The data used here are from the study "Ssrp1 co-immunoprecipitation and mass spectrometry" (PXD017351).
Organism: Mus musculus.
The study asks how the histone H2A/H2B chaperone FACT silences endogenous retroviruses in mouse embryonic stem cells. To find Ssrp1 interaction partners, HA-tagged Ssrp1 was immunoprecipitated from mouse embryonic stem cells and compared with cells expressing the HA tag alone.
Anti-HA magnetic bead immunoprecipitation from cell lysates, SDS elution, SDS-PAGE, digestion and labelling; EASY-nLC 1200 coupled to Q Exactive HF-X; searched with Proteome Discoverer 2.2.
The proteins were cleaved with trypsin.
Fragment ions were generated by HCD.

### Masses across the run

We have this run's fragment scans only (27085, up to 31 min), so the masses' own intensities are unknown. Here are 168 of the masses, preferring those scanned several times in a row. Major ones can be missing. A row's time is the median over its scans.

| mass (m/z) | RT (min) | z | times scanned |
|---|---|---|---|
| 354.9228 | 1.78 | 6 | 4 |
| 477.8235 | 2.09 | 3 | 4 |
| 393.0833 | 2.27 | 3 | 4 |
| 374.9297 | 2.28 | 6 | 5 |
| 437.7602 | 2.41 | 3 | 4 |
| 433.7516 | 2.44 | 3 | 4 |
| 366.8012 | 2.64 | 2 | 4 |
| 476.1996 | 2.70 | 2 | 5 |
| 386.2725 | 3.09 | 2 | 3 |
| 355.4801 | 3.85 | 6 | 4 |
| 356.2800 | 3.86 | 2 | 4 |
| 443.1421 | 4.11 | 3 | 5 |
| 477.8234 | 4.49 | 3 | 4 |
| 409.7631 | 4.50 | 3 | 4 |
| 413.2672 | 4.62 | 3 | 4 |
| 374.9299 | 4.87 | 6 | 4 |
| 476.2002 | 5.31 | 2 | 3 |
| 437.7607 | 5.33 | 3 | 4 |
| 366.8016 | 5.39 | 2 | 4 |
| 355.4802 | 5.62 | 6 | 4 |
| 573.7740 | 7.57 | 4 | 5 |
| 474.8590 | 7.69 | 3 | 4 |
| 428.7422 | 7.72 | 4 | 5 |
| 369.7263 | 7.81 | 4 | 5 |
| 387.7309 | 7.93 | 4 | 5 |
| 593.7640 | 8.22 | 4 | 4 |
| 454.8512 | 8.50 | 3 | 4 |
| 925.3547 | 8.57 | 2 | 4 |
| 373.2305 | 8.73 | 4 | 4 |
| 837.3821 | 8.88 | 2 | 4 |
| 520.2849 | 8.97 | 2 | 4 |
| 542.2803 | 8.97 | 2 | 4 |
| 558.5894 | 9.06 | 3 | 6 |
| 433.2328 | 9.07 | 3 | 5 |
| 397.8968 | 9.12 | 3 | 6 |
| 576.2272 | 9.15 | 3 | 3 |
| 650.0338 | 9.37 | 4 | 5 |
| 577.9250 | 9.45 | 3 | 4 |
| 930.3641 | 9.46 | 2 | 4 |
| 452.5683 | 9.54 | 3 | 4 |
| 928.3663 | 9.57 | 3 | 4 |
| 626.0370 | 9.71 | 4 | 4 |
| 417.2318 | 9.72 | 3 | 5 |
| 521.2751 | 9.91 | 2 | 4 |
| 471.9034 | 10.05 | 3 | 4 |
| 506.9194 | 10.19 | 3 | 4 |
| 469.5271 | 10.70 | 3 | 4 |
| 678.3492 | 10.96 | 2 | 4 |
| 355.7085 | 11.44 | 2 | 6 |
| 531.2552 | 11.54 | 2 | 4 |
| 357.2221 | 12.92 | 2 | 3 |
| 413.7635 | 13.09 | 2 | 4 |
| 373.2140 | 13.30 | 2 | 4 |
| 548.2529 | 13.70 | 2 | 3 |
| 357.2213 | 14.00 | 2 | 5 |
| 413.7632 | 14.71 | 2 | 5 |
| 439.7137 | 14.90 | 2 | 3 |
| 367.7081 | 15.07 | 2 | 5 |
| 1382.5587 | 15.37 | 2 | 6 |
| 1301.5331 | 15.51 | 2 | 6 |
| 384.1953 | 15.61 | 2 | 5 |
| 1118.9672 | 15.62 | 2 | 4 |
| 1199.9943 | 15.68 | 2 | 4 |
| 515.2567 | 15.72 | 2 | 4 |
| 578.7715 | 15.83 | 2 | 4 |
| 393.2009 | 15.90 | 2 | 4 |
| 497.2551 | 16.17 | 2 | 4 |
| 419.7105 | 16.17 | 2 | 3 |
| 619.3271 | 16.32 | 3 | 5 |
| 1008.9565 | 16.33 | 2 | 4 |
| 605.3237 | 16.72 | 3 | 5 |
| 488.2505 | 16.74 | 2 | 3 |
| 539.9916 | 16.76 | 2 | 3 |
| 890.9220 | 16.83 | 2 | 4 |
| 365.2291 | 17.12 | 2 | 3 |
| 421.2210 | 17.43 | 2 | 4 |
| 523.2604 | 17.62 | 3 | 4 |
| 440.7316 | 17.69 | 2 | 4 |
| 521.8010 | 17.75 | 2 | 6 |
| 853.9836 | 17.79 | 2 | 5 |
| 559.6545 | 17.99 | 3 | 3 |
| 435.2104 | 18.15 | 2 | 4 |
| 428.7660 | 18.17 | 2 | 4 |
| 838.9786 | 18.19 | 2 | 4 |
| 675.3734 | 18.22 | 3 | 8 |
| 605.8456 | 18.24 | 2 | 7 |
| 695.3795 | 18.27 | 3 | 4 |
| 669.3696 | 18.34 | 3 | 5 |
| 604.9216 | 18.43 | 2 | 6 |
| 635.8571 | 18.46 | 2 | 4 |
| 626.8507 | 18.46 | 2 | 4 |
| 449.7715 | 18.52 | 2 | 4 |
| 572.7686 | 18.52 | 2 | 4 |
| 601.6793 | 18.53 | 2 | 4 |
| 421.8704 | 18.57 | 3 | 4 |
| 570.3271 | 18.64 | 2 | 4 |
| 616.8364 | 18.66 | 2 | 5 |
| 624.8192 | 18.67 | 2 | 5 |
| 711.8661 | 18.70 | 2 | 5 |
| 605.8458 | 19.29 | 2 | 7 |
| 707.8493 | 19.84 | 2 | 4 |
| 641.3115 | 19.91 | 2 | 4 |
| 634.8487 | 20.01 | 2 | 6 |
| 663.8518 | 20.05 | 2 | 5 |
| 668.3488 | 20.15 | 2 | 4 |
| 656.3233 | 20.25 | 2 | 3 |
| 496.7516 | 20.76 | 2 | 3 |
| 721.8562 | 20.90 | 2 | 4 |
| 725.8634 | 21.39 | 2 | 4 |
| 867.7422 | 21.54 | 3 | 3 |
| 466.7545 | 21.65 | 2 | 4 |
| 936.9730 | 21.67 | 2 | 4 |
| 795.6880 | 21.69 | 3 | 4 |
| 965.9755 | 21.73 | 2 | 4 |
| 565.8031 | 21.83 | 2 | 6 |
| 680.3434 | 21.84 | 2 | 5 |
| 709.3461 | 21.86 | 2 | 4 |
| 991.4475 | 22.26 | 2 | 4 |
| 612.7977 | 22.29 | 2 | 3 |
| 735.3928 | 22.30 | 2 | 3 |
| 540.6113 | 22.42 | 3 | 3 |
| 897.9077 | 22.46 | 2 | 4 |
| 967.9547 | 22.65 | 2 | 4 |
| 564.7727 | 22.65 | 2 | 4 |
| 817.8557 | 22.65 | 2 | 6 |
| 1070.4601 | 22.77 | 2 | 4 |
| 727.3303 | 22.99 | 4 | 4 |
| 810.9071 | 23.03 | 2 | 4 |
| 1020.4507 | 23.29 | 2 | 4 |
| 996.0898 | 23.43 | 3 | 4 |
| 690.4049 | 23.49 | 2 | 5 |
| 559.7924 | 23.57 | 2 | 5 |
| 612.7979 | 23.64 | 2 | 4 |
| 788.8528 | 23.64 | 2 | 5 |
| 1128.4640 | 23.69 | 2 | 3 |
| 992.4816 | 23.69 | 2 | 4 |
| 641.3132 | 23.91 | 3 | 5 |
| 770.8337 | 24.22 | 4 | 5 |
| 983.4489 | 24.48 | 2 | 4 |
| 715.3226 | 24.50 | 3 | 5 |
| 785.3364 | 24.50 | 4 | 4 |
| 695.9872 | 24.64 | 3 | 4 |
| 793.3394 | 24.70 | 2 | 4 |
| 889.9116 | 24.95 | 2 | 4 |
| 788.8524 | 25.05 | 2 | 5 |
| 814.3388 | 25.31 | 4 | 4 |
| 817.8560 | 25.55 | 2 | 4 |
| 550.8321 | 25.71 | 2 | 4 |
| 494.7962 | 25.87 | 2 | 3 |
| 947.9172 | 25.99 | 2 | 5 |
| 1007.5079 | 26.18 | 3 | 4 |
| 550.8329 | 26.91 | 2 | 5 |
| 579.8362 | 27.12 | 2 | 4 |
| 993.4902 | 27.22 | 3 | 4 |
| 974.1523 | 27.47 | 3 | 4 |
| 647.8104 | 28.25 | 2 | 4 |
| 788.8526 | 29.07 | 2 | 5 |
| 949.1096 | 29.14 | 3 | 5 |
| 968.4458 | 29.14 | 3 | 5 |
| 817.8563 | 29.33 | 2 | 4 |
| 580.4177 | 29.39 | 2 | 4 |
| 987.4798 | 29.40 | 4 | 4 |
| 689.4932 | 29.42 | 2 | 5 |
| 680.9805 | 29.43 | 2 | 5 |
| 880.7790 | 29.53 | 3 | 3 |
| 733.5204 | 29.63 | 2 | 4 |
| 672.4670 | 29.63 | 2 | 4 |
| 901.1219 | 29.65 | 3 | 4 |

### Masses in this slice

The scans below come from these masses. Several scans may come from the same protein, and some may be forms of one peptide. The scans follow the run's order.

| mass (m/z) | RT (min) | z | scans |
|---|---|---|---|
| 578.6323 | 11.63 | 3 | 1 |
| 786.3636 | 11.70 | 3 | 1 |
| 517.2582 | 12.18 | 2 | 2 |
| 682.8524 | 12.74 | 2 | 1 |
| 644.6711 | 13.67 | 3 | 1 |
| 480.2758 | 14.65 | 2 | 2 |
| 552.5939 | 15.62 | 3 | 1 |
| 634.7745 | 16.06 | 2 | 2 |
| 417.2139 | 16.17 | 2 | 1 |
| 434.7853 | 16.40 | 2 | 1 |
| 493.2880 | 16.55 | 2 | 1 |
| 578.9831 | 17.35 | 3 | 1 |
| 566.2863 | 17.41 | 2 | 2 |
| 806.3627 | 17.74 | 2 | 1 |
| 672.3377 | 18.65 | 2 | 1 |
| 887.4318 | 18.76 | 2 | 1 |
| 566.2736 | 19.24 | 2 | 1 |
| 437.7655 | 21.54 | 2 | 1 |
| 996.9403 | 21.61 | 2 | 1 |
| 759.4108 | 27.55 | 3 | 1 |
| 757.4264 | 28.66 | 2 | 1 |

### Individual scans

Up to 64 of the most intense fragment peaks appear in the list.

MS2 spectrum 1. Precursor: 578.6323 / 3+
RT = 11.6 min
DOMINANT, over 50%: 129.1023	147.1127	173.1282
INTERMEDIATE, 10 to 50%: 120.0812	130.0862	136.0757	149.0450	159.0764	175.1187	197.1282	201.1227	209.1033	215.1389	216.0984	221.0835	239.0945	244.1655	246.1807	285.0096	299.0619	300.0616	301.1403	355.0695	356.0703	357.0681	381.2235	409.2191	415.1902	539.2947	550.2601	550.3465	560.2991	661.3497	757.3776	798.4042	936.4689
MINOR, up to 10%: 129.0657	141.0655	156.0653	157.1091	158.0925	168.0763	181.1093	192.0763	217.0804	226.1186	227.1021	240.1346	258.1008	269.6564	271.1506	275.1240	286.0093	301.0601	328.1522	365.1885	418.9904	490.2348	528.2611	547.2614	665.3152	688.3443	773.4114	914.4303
Potential peptides:
1. TVAHHGGLYHTNAEVK | secure, 99%
Protein: SH2 domain-containing protein 3C (Sh2d3c, Q9QZS8)
Assignments:
129.1023 y1-H2O
130.0862 y1-NH3
136.0757 Y immonium
147.1127 y1
173.1282 a2
201.1227 b2
244.1655 a3
246.1807 y2
381.2235 a4
409.2191 b4
528.2611 b5-H2O
560.2991 y5
661.3497 y6
773.4114 b8
798.4042 y7
936.4689 b9

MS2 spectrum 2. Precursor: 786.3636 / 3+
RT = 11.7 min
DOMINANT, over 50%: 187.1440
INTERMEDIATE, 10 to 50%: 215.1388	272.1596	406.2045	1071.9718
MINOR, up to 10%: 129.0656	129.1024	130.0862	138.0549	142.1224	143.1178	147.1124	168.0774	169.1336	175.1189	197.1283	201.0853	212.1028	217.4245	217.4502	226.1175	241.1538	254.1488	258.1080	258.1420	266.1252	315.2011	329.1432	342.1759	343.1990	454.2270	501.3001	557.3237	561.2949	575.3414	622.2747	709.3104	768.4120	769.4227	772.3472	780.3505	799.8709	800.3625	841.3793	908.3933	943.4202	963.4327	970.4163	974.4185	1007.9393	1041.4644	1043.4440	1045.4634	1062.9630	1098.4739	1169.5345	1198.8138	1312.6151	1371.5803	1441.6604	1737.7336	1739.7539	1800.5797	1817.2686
Potential peptides:
1. TIGAEASEARPNDAGHASTDSGSR | secure, 99%
Protein: G-protein coupled receptor 179 (Gpr179, E9PY61)
Assignments:
129.0656 int(GA)
175.1189 y1
187.1440 a2
197.1283 b2-H2O
201.0853 int(AE)
212.1028 int(PN)
215.1388 b2
254.1488 b3-H2O
258.1080 int(GAE)
266.1252 int(AGH)
272.1596 b3
315.2011 a4
329.1432 int(GAEA)
343.1990 b4
406.2045 y4
454.2270 b5-H2O
622.2747 y6
709.3104 y7
780.3505 y8
799.8709 y16^2
943.4202 y19^2
974.4185 y10
1007.9393 y20^2
1043.4440 y21^2
1045.4634 y11
1062.9630 y22-H2O^2
1071.9718 y22^2
1312.6151 b13
1371.5803 y14

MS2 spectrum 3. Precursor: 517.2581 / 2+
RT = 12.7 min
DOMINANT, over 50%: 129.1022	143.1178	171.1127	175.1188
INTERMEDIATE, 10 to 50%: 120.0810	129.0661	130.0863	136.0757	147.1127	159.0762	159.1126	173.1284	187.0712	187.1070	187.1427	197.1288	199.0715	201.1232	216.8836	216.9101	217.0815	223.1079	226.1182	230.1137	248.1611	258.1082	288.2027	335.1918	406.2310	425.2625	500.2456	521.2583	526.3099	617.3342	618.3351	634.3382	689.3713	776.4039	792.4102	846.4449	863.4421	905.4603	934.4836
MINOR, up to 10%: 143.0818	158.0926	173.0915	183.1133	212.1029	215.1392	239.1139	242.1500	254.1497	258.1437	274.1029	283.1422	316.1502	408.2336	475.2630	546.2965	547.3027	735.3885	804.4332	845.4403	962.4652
Potential peptides:
1. AGESYTHIR | secure, 99%
Protein: SH2 domain-containing protein 3C (Sh2d3c, Q9QZS8)
Assignments:
129.0661 b2
136.0757 Y immonium
158.0926 y1-NH3
175.1188 y1
230.1137 a3
258.1082 b3
274.1029 int(GES)
288.2027 y2
408.2336 y3-NH3
425.2625 y3
526.3099 y4
689.3713 y5
776.4039 y6
962.4652 y8

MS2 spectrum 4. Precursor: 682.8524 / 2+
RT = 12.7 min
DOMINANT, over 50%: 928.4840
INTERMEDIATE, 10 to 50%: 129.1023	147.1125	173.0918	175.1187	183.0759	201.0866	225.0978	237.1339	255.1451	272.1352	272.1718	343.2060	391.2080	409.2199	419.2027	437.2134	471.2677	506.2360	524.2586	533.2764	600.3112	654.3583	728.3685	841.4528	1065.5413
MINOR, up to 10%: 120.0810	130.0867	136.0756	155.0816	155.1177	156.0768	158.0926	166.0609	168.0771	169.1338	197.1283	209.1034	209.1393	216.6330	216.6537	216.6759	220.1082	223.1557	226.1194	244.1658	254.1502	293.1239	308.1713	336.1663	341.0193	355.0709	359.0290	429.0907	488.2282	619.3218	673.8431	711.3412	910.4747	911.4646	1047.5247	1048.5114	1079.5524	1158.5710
Potential peptides:
1. EAVHSLQEQAPR | secure, 99%
Protein: NEDD4-binding protein 3 (N4bp3, Q8C7U1)
Assignments:
158.0926 y1-NH3
173.0918 a2
175.1187 y1
183.0759 b2-H2O
201.0866 b2
209.1393 int(VH-CO)
225.0978 int(HS)
237.1339 int(VH)
255.1451 y2-NH3
272.1718 y2
308.1713 int(AVH)
343.2060 y3
409.2199 a4
419.2027 b4-H2O
437.2134 b4
471.2677 y4
506.2360 b5-H2O
533.2764 y9^2
600.3112 y5
619.3218 b6-H2O
673.8431 precursor-H2O^2
711.3412 y6-NH3
728.3685 y6
841.4528 y7
910.4747 y8-H2O
911.4646 y8-NH3
928.4840 y8
1047.5247 y9-H2O
1048.5114 y9-NH3
1065.5413 y9

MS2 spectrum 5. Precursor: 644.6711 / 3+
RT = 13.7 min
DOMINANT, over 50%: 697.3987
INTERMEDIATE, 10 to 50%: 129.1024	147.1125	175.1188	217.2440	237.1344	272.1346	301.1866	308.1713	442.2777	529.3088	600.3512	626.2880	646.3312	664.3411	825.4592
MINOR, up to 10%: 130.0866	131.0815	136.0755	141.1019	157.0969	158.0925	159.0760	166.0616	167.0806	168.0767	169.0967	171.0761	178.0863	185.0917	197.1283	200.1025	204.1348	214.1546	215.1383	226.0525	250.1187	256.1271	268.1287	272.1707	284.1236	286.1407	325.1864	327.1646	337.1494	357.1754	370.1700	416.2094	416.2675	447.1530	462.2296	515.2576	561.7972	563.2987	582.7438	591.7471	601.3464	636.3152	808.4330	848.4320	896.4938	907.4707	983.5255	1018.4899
Potential peptides:
1. VHAPSATPSTSAQPASPVAR | secure, 99%
Protein: SH2 domain-containing protein 3C (Sh2d3c, Q9QZS8)
Assignments:
131.0815 int(SA-CO)
141.1019 int(AP-CO)
157.0969 int(PS-CO)
158.0925 y1-NH3
159.0760 int(SA)
167.0806 int(PS-H2O)
169.0967 int(AP)
175.1188 y1
185.0917 int(PS)
197.1283 int(PV)
200.1025 int(AQ)
237.1344 b2
256.1271 int(APS)
268.1287 int(TPS-H2O)
286.1407 int(TPS)
308.1713 b3
327.1646 int(APSA)
357.1754 int(PSAT)
442.2777 y4
529.3088 y5
563.2987 b6
600.3512 y6
646.3312 b7-H2O
664.3411 b7
697.3987 y7
808.4330 y8-NH3
825.4592 y8
848.4320 b9
896.4938 y9
983.5255 y10
1018.4899 b11-H2O

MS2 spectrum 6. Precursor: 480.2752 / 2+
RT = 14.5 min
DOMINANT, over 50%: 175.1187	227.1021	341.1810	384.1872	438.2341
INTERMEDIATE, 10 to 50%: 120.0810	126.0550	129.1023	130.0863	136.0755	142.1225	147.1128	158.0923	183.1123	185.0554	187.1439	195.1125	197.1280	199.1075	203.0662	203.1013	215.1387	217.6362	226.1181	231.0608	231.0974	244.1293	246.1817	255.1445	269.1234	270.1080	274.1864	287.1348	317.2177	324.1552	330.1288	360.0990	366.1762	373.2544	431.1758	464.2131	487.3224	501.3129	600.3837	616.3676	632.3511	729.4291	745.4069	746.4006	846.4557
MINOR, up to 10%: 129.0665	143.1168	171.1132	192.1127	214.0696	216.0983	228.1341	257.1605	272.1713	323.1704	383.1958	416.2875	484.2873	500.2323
Potential peptides:
1. ITEEAVAVK | secure, 99%
Protein: Serine/threonine-protein kinase Chk1 (Chek1, O35280)
Assignments:
129.1023 y1-H2O
130.0863 y1-NH3
147.1128 y1
187.1439 a2
197.1280 b2-H2O
215.1387 b2
246.1817 y2
317.2177 y3
416.2875 y4
487.3224 y5
616.3676 y6
745.4069 y7
846.4557 y8
Probably co-isolated: DDEVQVVR/2 at m/z 480.24, with y1 175.1187, b2 231.0608, y2 274.1864, y3 373.2544, y4 501.3129, y5 600.3837, y6 729.4291

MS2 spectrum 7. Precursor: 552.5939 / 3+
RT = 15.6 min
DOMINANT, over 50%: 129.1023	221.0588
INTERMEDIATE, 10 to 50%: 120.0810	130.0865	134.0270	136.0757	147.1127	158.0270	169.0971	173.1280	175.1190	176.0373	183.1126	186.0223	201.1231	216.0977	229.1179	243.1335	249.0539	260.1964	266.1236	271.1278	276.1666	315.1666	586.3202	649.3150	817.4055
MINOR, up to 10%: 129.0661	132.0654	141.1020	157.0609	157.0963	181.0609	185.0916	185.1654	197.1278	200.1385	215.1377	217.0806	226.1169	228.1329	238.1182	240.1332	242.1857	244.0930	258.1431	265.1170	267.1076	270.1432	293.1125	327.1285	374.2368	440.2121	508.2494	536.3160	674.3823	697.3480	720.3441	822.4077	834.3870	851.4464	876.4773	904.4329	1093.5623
Potential peptides:
1. SC[+58.0055]SQVLEHQPDNIK | probable, 90%
Protein: Peptidyl-prolyl cis-trans isomerase FKBP8 (Fkbp8, O35465)
Assignments:
129.1023 y1-H2O
130.0865 y1-NH3
147.1127 y1
221.0588 a2
242.1857 y2-H2O
249.0539 b2
260.1964 y2
315.1666 int(SQV)
327.1285 int(PDN)
374.2368 y3
440.2121 int(PDNI)
508.2494 int(LEHQ)
586.3202 y5
697.3480 y6-NH3
1093.5623 y9

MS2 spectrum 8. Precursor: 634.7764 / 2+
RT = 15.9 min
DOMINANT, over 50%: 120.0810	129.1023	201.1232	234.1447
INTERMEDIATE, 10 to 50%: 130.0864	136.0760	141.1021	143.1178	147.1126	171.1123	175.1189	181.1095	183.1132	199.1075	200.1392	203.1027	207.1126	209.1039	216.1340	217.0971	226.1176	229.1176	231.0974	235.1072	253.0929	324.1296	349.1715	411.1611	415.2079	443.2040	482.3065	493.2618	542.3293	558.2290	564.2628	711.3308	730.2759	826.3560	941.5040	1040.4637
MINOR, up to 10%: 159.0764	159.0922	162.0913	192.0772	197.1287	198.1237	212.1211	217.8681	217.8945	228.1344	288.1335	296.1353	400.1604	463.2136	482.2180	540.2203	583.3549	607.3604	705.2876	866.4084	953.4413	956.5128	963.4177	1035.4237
Potential peptides:
1. FSAHDFTNDSK | probable, 90%
Protein: RecQ-mediated genome instability protein 1 (Rmi1, Q9D4G9)
Assignments:
120.0810 F immonium
129.1023 y1-H2O
130.0864 y1-NH3
147.1126 y1
159.0764 int(SA)
181.1095 int(AH-CO)
207.1126 a2
209.1039 int(AH)
216.1340 y2-H2O
217.0971 b2-H2O
234.1447 y2
235.1072 b2
253.0929 int(HD)
288.1335 b3-H2O
296.1353 int(SAH)
324.1296 int(AHD)
349.1715 y3
400.1604 int(HDF)
411.1611 int(SAHD)
415.2079 a4
443.2040 b4
463.2136 y4
540.2203 b5-H2O
558.2290 b5
564.2628 y5
711.3308 y6
826.3560 y7
963.4177 y8
1035.4237 b9

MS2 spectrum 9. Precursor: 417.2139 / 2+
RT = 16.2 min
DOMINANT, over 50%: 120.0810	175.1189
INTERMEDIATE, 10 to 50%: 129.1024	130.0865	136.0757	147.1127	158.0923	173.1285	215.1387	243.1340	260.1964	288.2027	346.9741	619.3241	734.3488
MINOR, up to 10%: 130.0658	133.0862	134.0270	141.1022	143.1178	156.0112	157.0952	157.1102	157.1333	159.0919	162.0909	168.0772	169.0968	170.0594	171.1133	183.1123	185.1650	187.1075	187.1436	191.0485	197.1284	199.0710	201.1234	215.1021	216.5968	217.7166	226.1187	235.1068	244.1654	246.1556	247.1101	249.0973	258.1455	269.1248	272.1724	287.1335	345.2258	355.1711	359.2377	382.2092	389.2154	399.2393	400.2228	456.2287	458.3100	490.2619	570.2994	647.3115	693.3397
Potential peptides:
1. VDC[+58.0055]LVAR | probable, 90%
Protein: SH2 domain-containing protein 3C (Sh2d3c, Q9QZS8)
Assignments:
157.1102 y1-H2O
158.0923 y1-NH3
175.1189 y1
187.1075 a2
215.1021 b2
246.1556 y2
345.2258 y3
458.3100 y4
619.3241 y5
734.3488 y6

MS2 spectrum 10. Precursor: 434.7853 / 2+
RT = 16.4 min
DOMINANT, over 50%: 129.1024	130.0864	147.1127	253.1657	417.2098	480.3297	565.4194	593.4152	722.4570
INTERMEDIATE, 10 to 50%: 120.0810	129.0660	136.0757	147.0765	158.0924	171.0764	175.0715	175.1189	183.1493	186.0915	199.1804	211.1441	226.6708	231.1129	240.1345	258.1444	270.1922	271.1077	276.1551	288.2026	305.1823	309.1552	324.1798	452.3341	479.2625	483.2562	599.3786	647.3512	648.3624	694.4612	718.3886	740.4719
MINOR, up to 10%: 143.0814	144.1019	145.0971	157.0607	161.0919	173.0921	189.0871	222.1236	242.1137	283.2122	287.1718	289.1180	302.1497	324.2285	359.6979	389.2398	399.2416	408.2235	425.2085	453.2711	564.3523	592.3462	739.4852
Potential peptides:
1. LRPLLEK | probable, 95%
Protein: POU domain, class 5, transcription factor 1 (Pou5f1, P20263)
Assignments:
129.1024 y1-H2O
130.0864 y1-NH3
147.1127 y1
253.1657 b2-NH3
258.1444 y2-H2O
270.1922 b2
276.1551 y2
288.2026 b5-H2O^2
324.2285 int(PLL)
389.2398 y3
452.3341 a4
453.2711 int(PLLE)
480.3297 b4
565.4194 a5
593.4152 b5
599.3786 y5
694.4612 a6
722.4570 b6

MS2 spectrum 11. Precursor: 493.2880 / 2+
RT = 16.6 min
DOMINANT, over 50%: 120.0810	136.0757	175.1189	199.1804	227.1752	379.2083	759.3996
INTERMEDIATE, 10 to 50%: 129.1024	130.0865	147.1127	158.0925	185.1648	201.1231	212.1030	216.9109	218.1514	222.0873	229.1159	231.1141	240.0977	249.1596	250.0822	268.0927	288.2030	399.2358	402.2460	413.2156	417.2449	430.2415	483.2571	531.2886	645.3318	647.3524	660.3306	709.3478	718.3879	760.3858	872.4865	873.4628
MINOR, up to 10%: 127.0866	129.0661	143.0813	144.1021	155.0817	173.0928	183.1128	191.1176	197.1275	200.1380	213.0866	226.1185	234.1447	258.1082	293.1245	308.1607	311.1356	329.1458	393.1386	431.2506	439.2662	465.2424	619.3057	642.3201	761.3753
Potential peptides:
1. ILVETPSAR | secure, 98%
Protein: Serine/threonine-protein kinase Chk1 (Chek1, O35280)
Assignments:
158.0925 y1-NH3
175.1189 y1
199.1804 a2
227.1752 b2
413.2156 y4-NH3
430.2415 y4
531.2886 y5
642.3201 y6-H2O
660.3306 y6
759.3996 y7
872.4865 y8

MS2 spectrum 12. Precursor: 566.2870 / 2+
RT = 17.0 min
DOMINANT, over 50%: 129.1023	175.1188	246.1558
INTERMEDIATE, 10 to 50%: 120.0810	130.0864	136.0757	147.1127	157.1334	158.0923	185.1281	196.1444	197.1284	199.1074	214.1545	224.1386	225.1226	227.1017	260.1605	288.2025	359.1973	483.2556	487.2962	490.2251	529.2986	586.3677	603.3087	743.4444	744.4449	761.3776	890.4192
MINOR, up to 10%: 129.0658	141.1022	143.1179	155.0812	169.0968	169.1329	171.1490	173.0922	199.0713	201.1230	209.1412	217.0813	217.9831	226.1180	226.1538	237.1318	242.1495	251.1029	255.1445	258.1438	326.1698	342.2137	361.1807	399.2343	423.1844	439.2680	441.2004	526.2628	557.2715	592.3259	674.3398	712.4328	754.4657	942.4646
Potential peptides:
1. QLESAIEDAR | secure, 99%
Protein: Outer dense fiber protein 2 (Odf2, A3KGV1)
Assignments:
158.0923 y1-NH3
175.1188 y1
214.1545 a2
224.1386 b2-H2O
225.1226 b2-NH3
242.1495 b2
246.1558 y2
361.1807 y3
441.2004 b4-NH3
490.2251 y4
603.3087 y5
674.3398 y6
761.3776 y7
890.4192 y8

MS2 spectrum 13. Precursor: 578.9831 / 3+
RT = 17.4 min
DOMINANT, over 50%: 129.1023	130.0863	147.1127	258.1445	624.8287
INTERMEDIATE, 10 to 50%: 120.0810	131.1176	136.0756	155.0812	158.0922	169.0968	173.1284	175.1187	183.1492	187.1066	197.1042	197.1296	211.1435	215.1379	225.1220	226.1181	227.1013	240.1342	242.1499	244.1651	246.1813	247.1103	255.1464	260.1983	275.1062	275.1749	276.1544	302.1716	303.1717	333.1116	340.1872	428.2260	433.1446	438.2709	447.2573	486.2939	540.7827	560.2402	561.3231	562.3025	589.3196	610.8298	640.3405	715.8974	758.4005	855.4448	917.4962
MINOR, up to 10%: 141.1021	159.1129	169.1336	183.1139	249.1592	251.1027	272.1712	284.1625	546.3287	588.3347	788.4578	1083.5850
Potential peptides:
1. INLNISYEINEVSVK | probable, 90%
Protein: BBSome complex member BBS7 (Bbs7, Q8K2G4)
Assignments:
129.1023 y1-H2O
130.0863 y1-NH3
136.0756 Y immonium
147.1127 y1
246.1813 y2
540.7827 y9^2
561.3231 y5
788.4578 y7
917.4962 y8

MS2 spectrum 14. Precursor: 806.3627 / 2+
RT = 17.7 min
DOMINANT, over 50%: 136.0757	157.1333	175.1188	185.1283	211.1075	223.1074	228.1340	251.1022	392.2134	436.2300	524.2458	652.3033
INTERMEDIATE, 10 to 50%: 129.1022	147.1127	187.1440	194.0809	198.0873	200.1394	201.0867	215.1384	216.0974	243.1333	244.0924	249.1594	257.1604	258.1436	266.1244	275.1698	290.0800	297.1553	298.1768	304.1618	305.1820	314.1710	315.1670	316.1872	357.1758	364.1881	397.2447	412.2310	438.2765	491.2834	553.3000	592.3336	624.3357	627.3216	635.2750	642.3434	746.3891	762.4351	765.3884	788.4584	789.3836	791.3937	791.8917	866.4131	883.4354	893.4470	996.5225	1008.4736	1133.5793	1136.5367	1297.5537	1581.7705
Potential peptides:
1. LAEC[+58.0055]QDQLQGYER with an M+1 precursor | probable, 90%
Protein: Outer dense fiber protein 2 (Odf2, A3KGV1)
Assignments:
136.0757 Y immonium
157.1333 a2
175.1188 y1
185.1283 b2
304.1618 y2
314.1710 b3
357.1758 int(DQL)
524.2458 y4
635.2750 y5-NH3
652.3033 y5
765.3884 y6
893.4470 y7
1008.4736 y8
1136.5367 y9
1297.5537 y10

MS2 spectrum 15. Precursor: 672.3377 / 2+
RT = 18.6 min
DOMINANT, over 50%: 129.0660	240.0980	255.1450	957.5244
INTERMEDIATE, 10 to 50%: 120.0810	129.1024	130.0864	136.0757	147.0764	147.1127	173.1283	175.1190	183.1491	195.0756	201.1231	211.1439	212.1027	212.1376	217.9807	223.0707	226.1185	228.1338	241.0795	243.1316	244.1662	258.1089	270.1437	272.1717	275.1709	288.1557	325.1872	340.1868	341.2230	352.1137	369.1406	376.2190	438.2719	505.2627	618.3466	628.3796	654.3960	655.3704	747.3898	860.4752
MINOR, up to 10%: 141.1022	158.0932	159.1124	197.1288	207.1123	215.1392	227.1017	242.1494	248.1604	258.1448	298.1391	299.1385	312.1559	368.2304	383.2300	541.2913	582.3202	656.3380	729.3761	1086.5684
Potential peptides:
1. EQEPLELETGAK | secure, 99%
Protein: G-protein coupled receptor 179 (Gpr179, E9PY61)
Assignments:
129.1024 y1-H2O
130.0864 y1-NH3
147.1127 y1
201.1231 y2-NH3
240.0980 b2-H2O
241.0795 b2-NH3
258.1089 b2
258.1448 y3-NH3
275.1709 y3
340.1868 int(EPL)
369.1406 b3-H2O
376.2190 y4
505.2627 y5
618.3466 y6
729.3761 y7-H2O
747.3898 y7
860.4752 y8
957.5244 y9
1086.5684 y10

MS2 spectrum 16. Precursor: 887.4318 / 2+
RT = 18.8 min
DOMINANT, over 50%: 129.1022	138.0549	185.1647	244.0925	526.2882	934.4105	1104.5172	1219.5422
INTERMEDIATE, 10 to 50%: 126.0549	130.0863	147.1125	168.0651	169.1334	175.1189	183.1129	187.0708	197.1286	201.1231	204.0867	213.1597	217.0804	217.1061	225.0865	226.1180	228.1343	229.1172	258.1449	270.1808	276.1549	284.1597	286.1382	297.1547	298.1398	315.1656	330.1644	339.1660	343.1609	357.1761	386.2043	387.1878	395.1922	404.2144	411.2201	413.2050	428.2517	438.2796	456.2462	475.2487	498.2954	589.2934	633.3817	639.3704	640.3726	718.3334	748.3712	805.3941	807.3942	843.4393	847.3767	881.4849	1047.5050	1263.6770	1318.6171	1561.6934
Potential peptides:
1. VLGGEVDGLSEENAQEK | secure, 99%
Protein: RecQ-mediated genome instability protein 1 (Rmi1, Q9D4G9)
Assignments:
129.1022 y1-H2O
130.0863 y1-NH3
147.1125 y1
185.1647 a2
213.1597 b2
228.1343 int(LGG)
244.0925 int(GGE)
258.1449 y2-H2O
270.1808 b3
276.1549 y2
286.1382 int(GEV)
330.1644 int(LSE)
343.1609 int(GGEV)
357.1761 int(LGGE)
386.2043 y3-H2O
387.1878 y3-NH3
404.2144 y3
428.2517 a5
456.2462 b5
475.2487 y4
589.2934 y5
718.3334 y6
847.3767 y7
934.4105 y8
1047.5050 y9
1104.5172 y10
1219.5422 y11
1318.6171 y12
1561.6934 y15

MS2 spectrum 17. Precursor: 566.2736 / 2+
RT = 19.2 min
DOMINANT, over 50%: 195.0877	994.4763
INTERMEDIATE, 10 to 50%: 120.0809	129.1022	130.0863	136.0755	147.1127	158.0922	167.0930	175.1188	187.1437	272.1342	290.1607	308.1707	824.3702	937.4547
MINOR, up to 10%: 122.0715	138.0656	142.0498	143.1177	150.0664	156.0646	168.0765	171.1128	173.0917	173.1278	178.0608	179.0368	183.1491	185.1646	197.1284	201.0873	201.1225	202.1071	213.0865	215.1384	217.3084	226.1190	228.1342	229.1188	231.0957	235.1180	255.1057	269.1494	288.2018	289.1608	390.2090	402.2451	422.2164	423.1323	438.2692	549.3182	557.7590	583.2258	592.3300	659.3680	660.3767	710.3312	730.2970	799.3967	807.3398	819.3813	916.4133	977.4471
Potential peptides:
1. HGINC[+58.0055]FINR | probable, 90%
Protein: T-complex protein 1 subunit beta (Cct2, P80314)
Assignments:
120.0809 F immonium
143.1177 int(GI-CO)
158.0922 y1-NH3
167.0930 a2
171.1128 int(GI)
175.1188 y1
195.0877 b2
228.1342 int(IN)
272.1342 y2-NH3
289.1608 y2
290.1607 b3-H2O
308.1707 b3
402.2451 y3
422.2164 b4
423.1323 int(NC[+58.0055]F)
549.3182 y4
557.7590 precursor-NH3^2
583.2258 b5
710.3312 y5
730.2970 b6
807.3398 y6-NH3
824.3702 y6
937.4547 y7
977.4471 y8-NH3
994.4763 y8

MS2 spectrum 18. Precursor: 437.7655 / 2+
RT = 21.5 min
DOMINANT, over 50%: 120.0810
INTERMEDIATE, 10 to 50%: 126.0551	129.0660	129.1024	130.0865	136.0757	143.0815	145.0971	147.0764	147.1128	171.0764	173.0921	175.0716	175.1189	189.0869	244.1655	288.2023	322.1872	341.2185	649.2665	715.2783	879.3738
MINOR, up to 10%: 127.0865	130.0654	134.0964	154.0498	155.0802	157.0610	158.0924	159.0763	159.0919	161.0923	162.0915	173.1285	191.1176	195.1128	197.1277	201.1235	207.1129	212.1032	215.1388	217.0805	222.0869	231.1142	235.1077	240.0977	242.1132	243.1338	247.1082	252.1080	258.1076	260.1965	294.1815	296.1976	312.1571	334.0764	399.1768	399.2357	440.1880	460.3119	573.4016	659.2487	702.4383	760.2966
Potential peptides:
1. TAEISLLK | secure, 99%
Protein: NEDD4-binding protein 3 (N4bp3, Q8C7U1)
Assignments:
129.1024 y1-H2O
130.0865 y1-NH3
145.0971 a2
147.1128 y1
155.0802 b2-H2O
173.0921 b2
260.1965 y2
460.3119 y4
573.4016 y5
702.4383 y6

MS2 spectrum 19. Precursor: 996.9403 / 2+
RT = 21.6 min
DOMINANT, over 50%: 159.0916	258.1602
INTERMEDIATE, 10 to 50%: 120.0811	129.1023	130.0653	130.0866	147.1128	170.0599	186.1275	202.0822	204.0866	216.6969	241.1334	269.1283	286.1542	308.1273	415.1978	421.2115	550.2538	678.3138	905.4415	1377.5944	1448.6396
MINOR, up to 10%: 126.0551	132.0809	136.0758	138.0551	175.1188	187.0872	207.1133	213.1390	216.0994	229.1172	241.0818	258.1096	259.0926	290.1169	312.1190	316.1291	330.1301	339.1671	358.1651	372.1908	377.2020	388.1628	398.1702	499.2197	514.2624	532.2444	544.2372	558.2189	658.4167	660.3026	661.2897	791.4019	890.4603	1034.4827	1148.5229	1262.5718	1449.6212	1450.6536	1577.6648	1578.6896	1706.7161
Potential peptides:
1. WVEEADNNENLQEIC[+58.0055]K with an M+1 precursor | probable, 90%
Protein: POU domain, class 5, transcription factor 1 (Pou5f1, P20263)
Assignments:
129.1023 y1-H2O
130.0866 y1-NH3
147.1128 y1
159.0916 W immonium
229.1172 int(VE)
241.0818 int(EE-H2O)
258.1096 int(QE)
258.1602 a2
259.0926 int(EE)
286.1542 b2
290.1169 y2-H2O
308.1273 y2
312.1190 int(EEA-H2O)
330.1301 int(EEA)
415.1978 b3
421.2115 y3
532.2444 y4-H2O
544.2372 b4
550.2538 y4
660.3026 y5-H2O
661.2897 y5-NH3
678.3138 y5
791.4019 y6
905.4415 y7
1034.4827 y8
1148.5229 y9
1262.5718 y10
1377.5944 y11
1448.6396 y12
1577.6648 y13
1706.7161 y14

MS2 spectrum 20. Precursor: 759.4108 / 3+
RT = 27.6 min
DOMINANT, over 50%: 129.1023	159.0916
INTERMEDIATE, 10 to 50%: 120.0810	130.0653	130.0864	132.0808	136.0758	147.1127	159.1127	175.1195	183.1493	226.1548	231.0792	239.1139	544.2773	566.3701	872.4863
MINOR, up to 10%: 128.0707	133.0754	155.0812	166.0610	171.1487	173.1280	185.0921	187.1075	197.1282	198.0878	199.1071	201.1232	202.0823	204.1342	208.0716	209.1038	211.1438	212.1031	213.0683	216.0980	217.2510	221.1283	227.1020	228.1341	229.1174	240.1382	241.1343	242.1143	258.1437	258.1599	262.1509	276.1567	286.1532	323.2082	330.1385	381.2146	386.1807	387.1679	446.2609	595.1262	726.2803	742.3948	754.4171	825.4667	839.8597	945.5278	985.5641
Potential peptides:
1. C[+58.0055]PKPSLQQITHIANQLGLEK | probable, 90%
Protein: POU domain, class 5, transcription factor 1 (Pou5f1, P20263)
Assignments:
129.1023 y1-H2O
130.0864 y1-NH3
147.1127 y1
231.0792 a2
258.1437 y2-H2O
276.1567 y2
387.1679 b3
446.2609 y4
872.4863 y8
945.5278 y17^2
985.5641 y9

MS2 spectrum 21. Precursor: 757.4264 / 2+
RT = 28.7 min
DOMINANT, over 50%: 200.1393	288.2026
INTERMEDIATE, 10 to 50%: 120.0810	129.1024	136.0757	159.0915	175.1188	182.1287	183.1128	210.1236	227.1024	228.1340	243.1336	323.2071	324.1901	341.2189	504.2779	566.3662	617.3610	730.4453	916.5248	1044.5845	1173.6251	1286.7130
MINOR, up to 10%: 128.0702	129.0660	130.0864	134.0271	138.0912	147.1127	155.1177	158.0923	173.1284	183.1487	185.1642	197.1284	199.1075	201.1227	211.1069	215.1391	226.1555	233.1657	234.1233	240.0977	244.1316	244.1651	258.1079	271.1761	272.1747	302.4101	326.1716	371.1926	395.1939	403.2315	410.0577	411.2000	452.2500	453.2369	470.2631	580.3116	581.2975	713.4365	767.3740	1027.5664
Potential peptides:
1. QVLEQWLLTDLR | secure, 99%
Protein: RecQ-mediated genome instability protein 1 (Rmi1, Q9D4G9)
Assignments:
158.0923 y1-NH3
159.0915 W immonium
175.1188 y1
197.1284 int(LT-H2O)
200.1393 a2
210.1236 b2-H2O
211.1069 b2-NH3
215.1391 int(LT)
228.1340 b2
240.0977 int(EQ-H2O)
243.1336 int(LE)
258.1079 int(EQ)
271.1761 y2-NH3
288.2026 y2
323.2071 b3-H2O
324.1901 b3-NH3
341.2189 b3
371.1926 int(LEQ)
403.2315 y3
452.2500 b4-H2O
453.2369 b4-NH3
470.2631 b4
504.2779 y4
580.3116 b5-H2O
581.2975 b5-NH3
617.3610 y5
730.4453 y6
767.3740 b6-NH3
916.5248 y7
1027.5664 y8-NH3
1044.5845 y8
1173.6251 y9
1286.7130 y10

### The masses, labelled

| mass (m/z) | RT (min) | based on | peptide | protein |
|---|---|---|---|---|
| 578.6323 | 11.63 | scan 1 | TVAHHGGLYHTNAEVK | Sh2d3c |
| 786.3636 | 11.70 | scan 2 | TIGAEASEARPNDAGHASTDSGSR | Gpr179 |
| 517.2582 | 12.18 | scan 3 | AGESYTHIR | Sh2d3c |
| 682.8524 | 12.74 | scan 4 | EAVHSLQEQAPR | N4bp3 |
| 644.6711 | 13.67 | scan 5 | VHAPSATPSTSAQPASPVAR | Sh2d3c |
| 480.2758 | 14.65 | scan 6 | ITEEAVAVK | Chek1 |
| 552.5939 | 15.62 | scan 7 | SC[+58.0055]SQVLEHQPDNIK | Fkbp8 |
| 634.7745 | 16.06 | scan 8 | FSAHDFTNDSK | Rmi1 |
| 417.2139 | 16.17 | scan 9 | VDC[+58.0055]LVAR | Sh2d3c |
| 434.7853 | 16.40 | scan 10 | LRPLLEK | Pou5f1 |
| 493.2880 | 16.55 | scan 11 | ILVETPSAR | Chek1 |
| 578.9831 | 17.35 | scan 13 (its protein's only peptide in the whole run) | INLNISYEINEVSVK | Bbs7 (rests on one peptide) |
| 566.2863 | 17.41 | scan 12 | QLESAIEDAR | Odf2 |
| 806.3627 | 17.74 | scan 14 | LAEC[+58.0055]QDQLQGYER with an M+1 precursor | Odf2 |
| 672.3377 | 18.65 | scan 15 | EQEPLELETGAK | Gpr179 |
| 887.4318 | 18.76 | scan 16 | VLGGEVDGLSEENAQEK | Rmi1 |
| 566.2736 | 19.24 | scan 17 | HGINC[+58.0055]FINR | Cct2 |
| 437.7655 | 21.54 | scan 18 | TAEISLLK | N4bp3 |
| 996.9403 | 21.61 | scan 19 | WVEEADNNENLQEIC[+58.0055]K with an M+1 precursor | Pou5f1 |
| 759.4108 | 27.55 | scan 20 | C[+58.0055]PKPSLQQITHIANQLGLEK | Pou5f1 |
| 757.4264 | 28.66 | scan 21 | QVLEQWLLTDLR | Rmi1 |

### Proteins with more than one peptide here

- Scans 1, 3, 5 and 9: 4 peptides of SH2 domain-containing protein 3C (Sh2d3c, Q9QZS8). These scans cover residues 269-277, 420-439, 591-597 and 779-794 of its 854 residues.
- Scans 2 and 15: 2 peptides of G-protein coupled receptor 179 (Gpr179, E9PY61). These scans cover residues 1686-1709 and 2237-2248 of its 2293 residues.
- Scans 4 and 18: 2 peptides of NEDD4-binding protein 3 (N4bp3, Q8C7U1). These scans cover residues 367-374 and 417-428 of its 537 residues.
- Scans 6 and 11: 2 peptides of Serine/threonine-protein kinase Chk1 (Chek1, O35280). These scans cover residues 30-38 and 245-253 of its 476 residues.
- Scans 8, 16 and 21: 3 peptides of RecQ-mediated genome instability protein 1 (Rmi1, Q9D4G9). These scans cover residues 51-62, 189-205 and 401-411 of its 616 residues.
- Scans 10, 19 and 20: 3 peptides of POU domain, class 5, transcription factor 1 (Pou5f1, P20263). These scans cover residues 193-215 and 245-264 of its 352 residues.
- Scans 12 and 14: 2 peptides of Outer dense fiber protein 2 (Odf2, A3KGV1). These scans cover residues 610-622 and 714-723 of its 830 residues.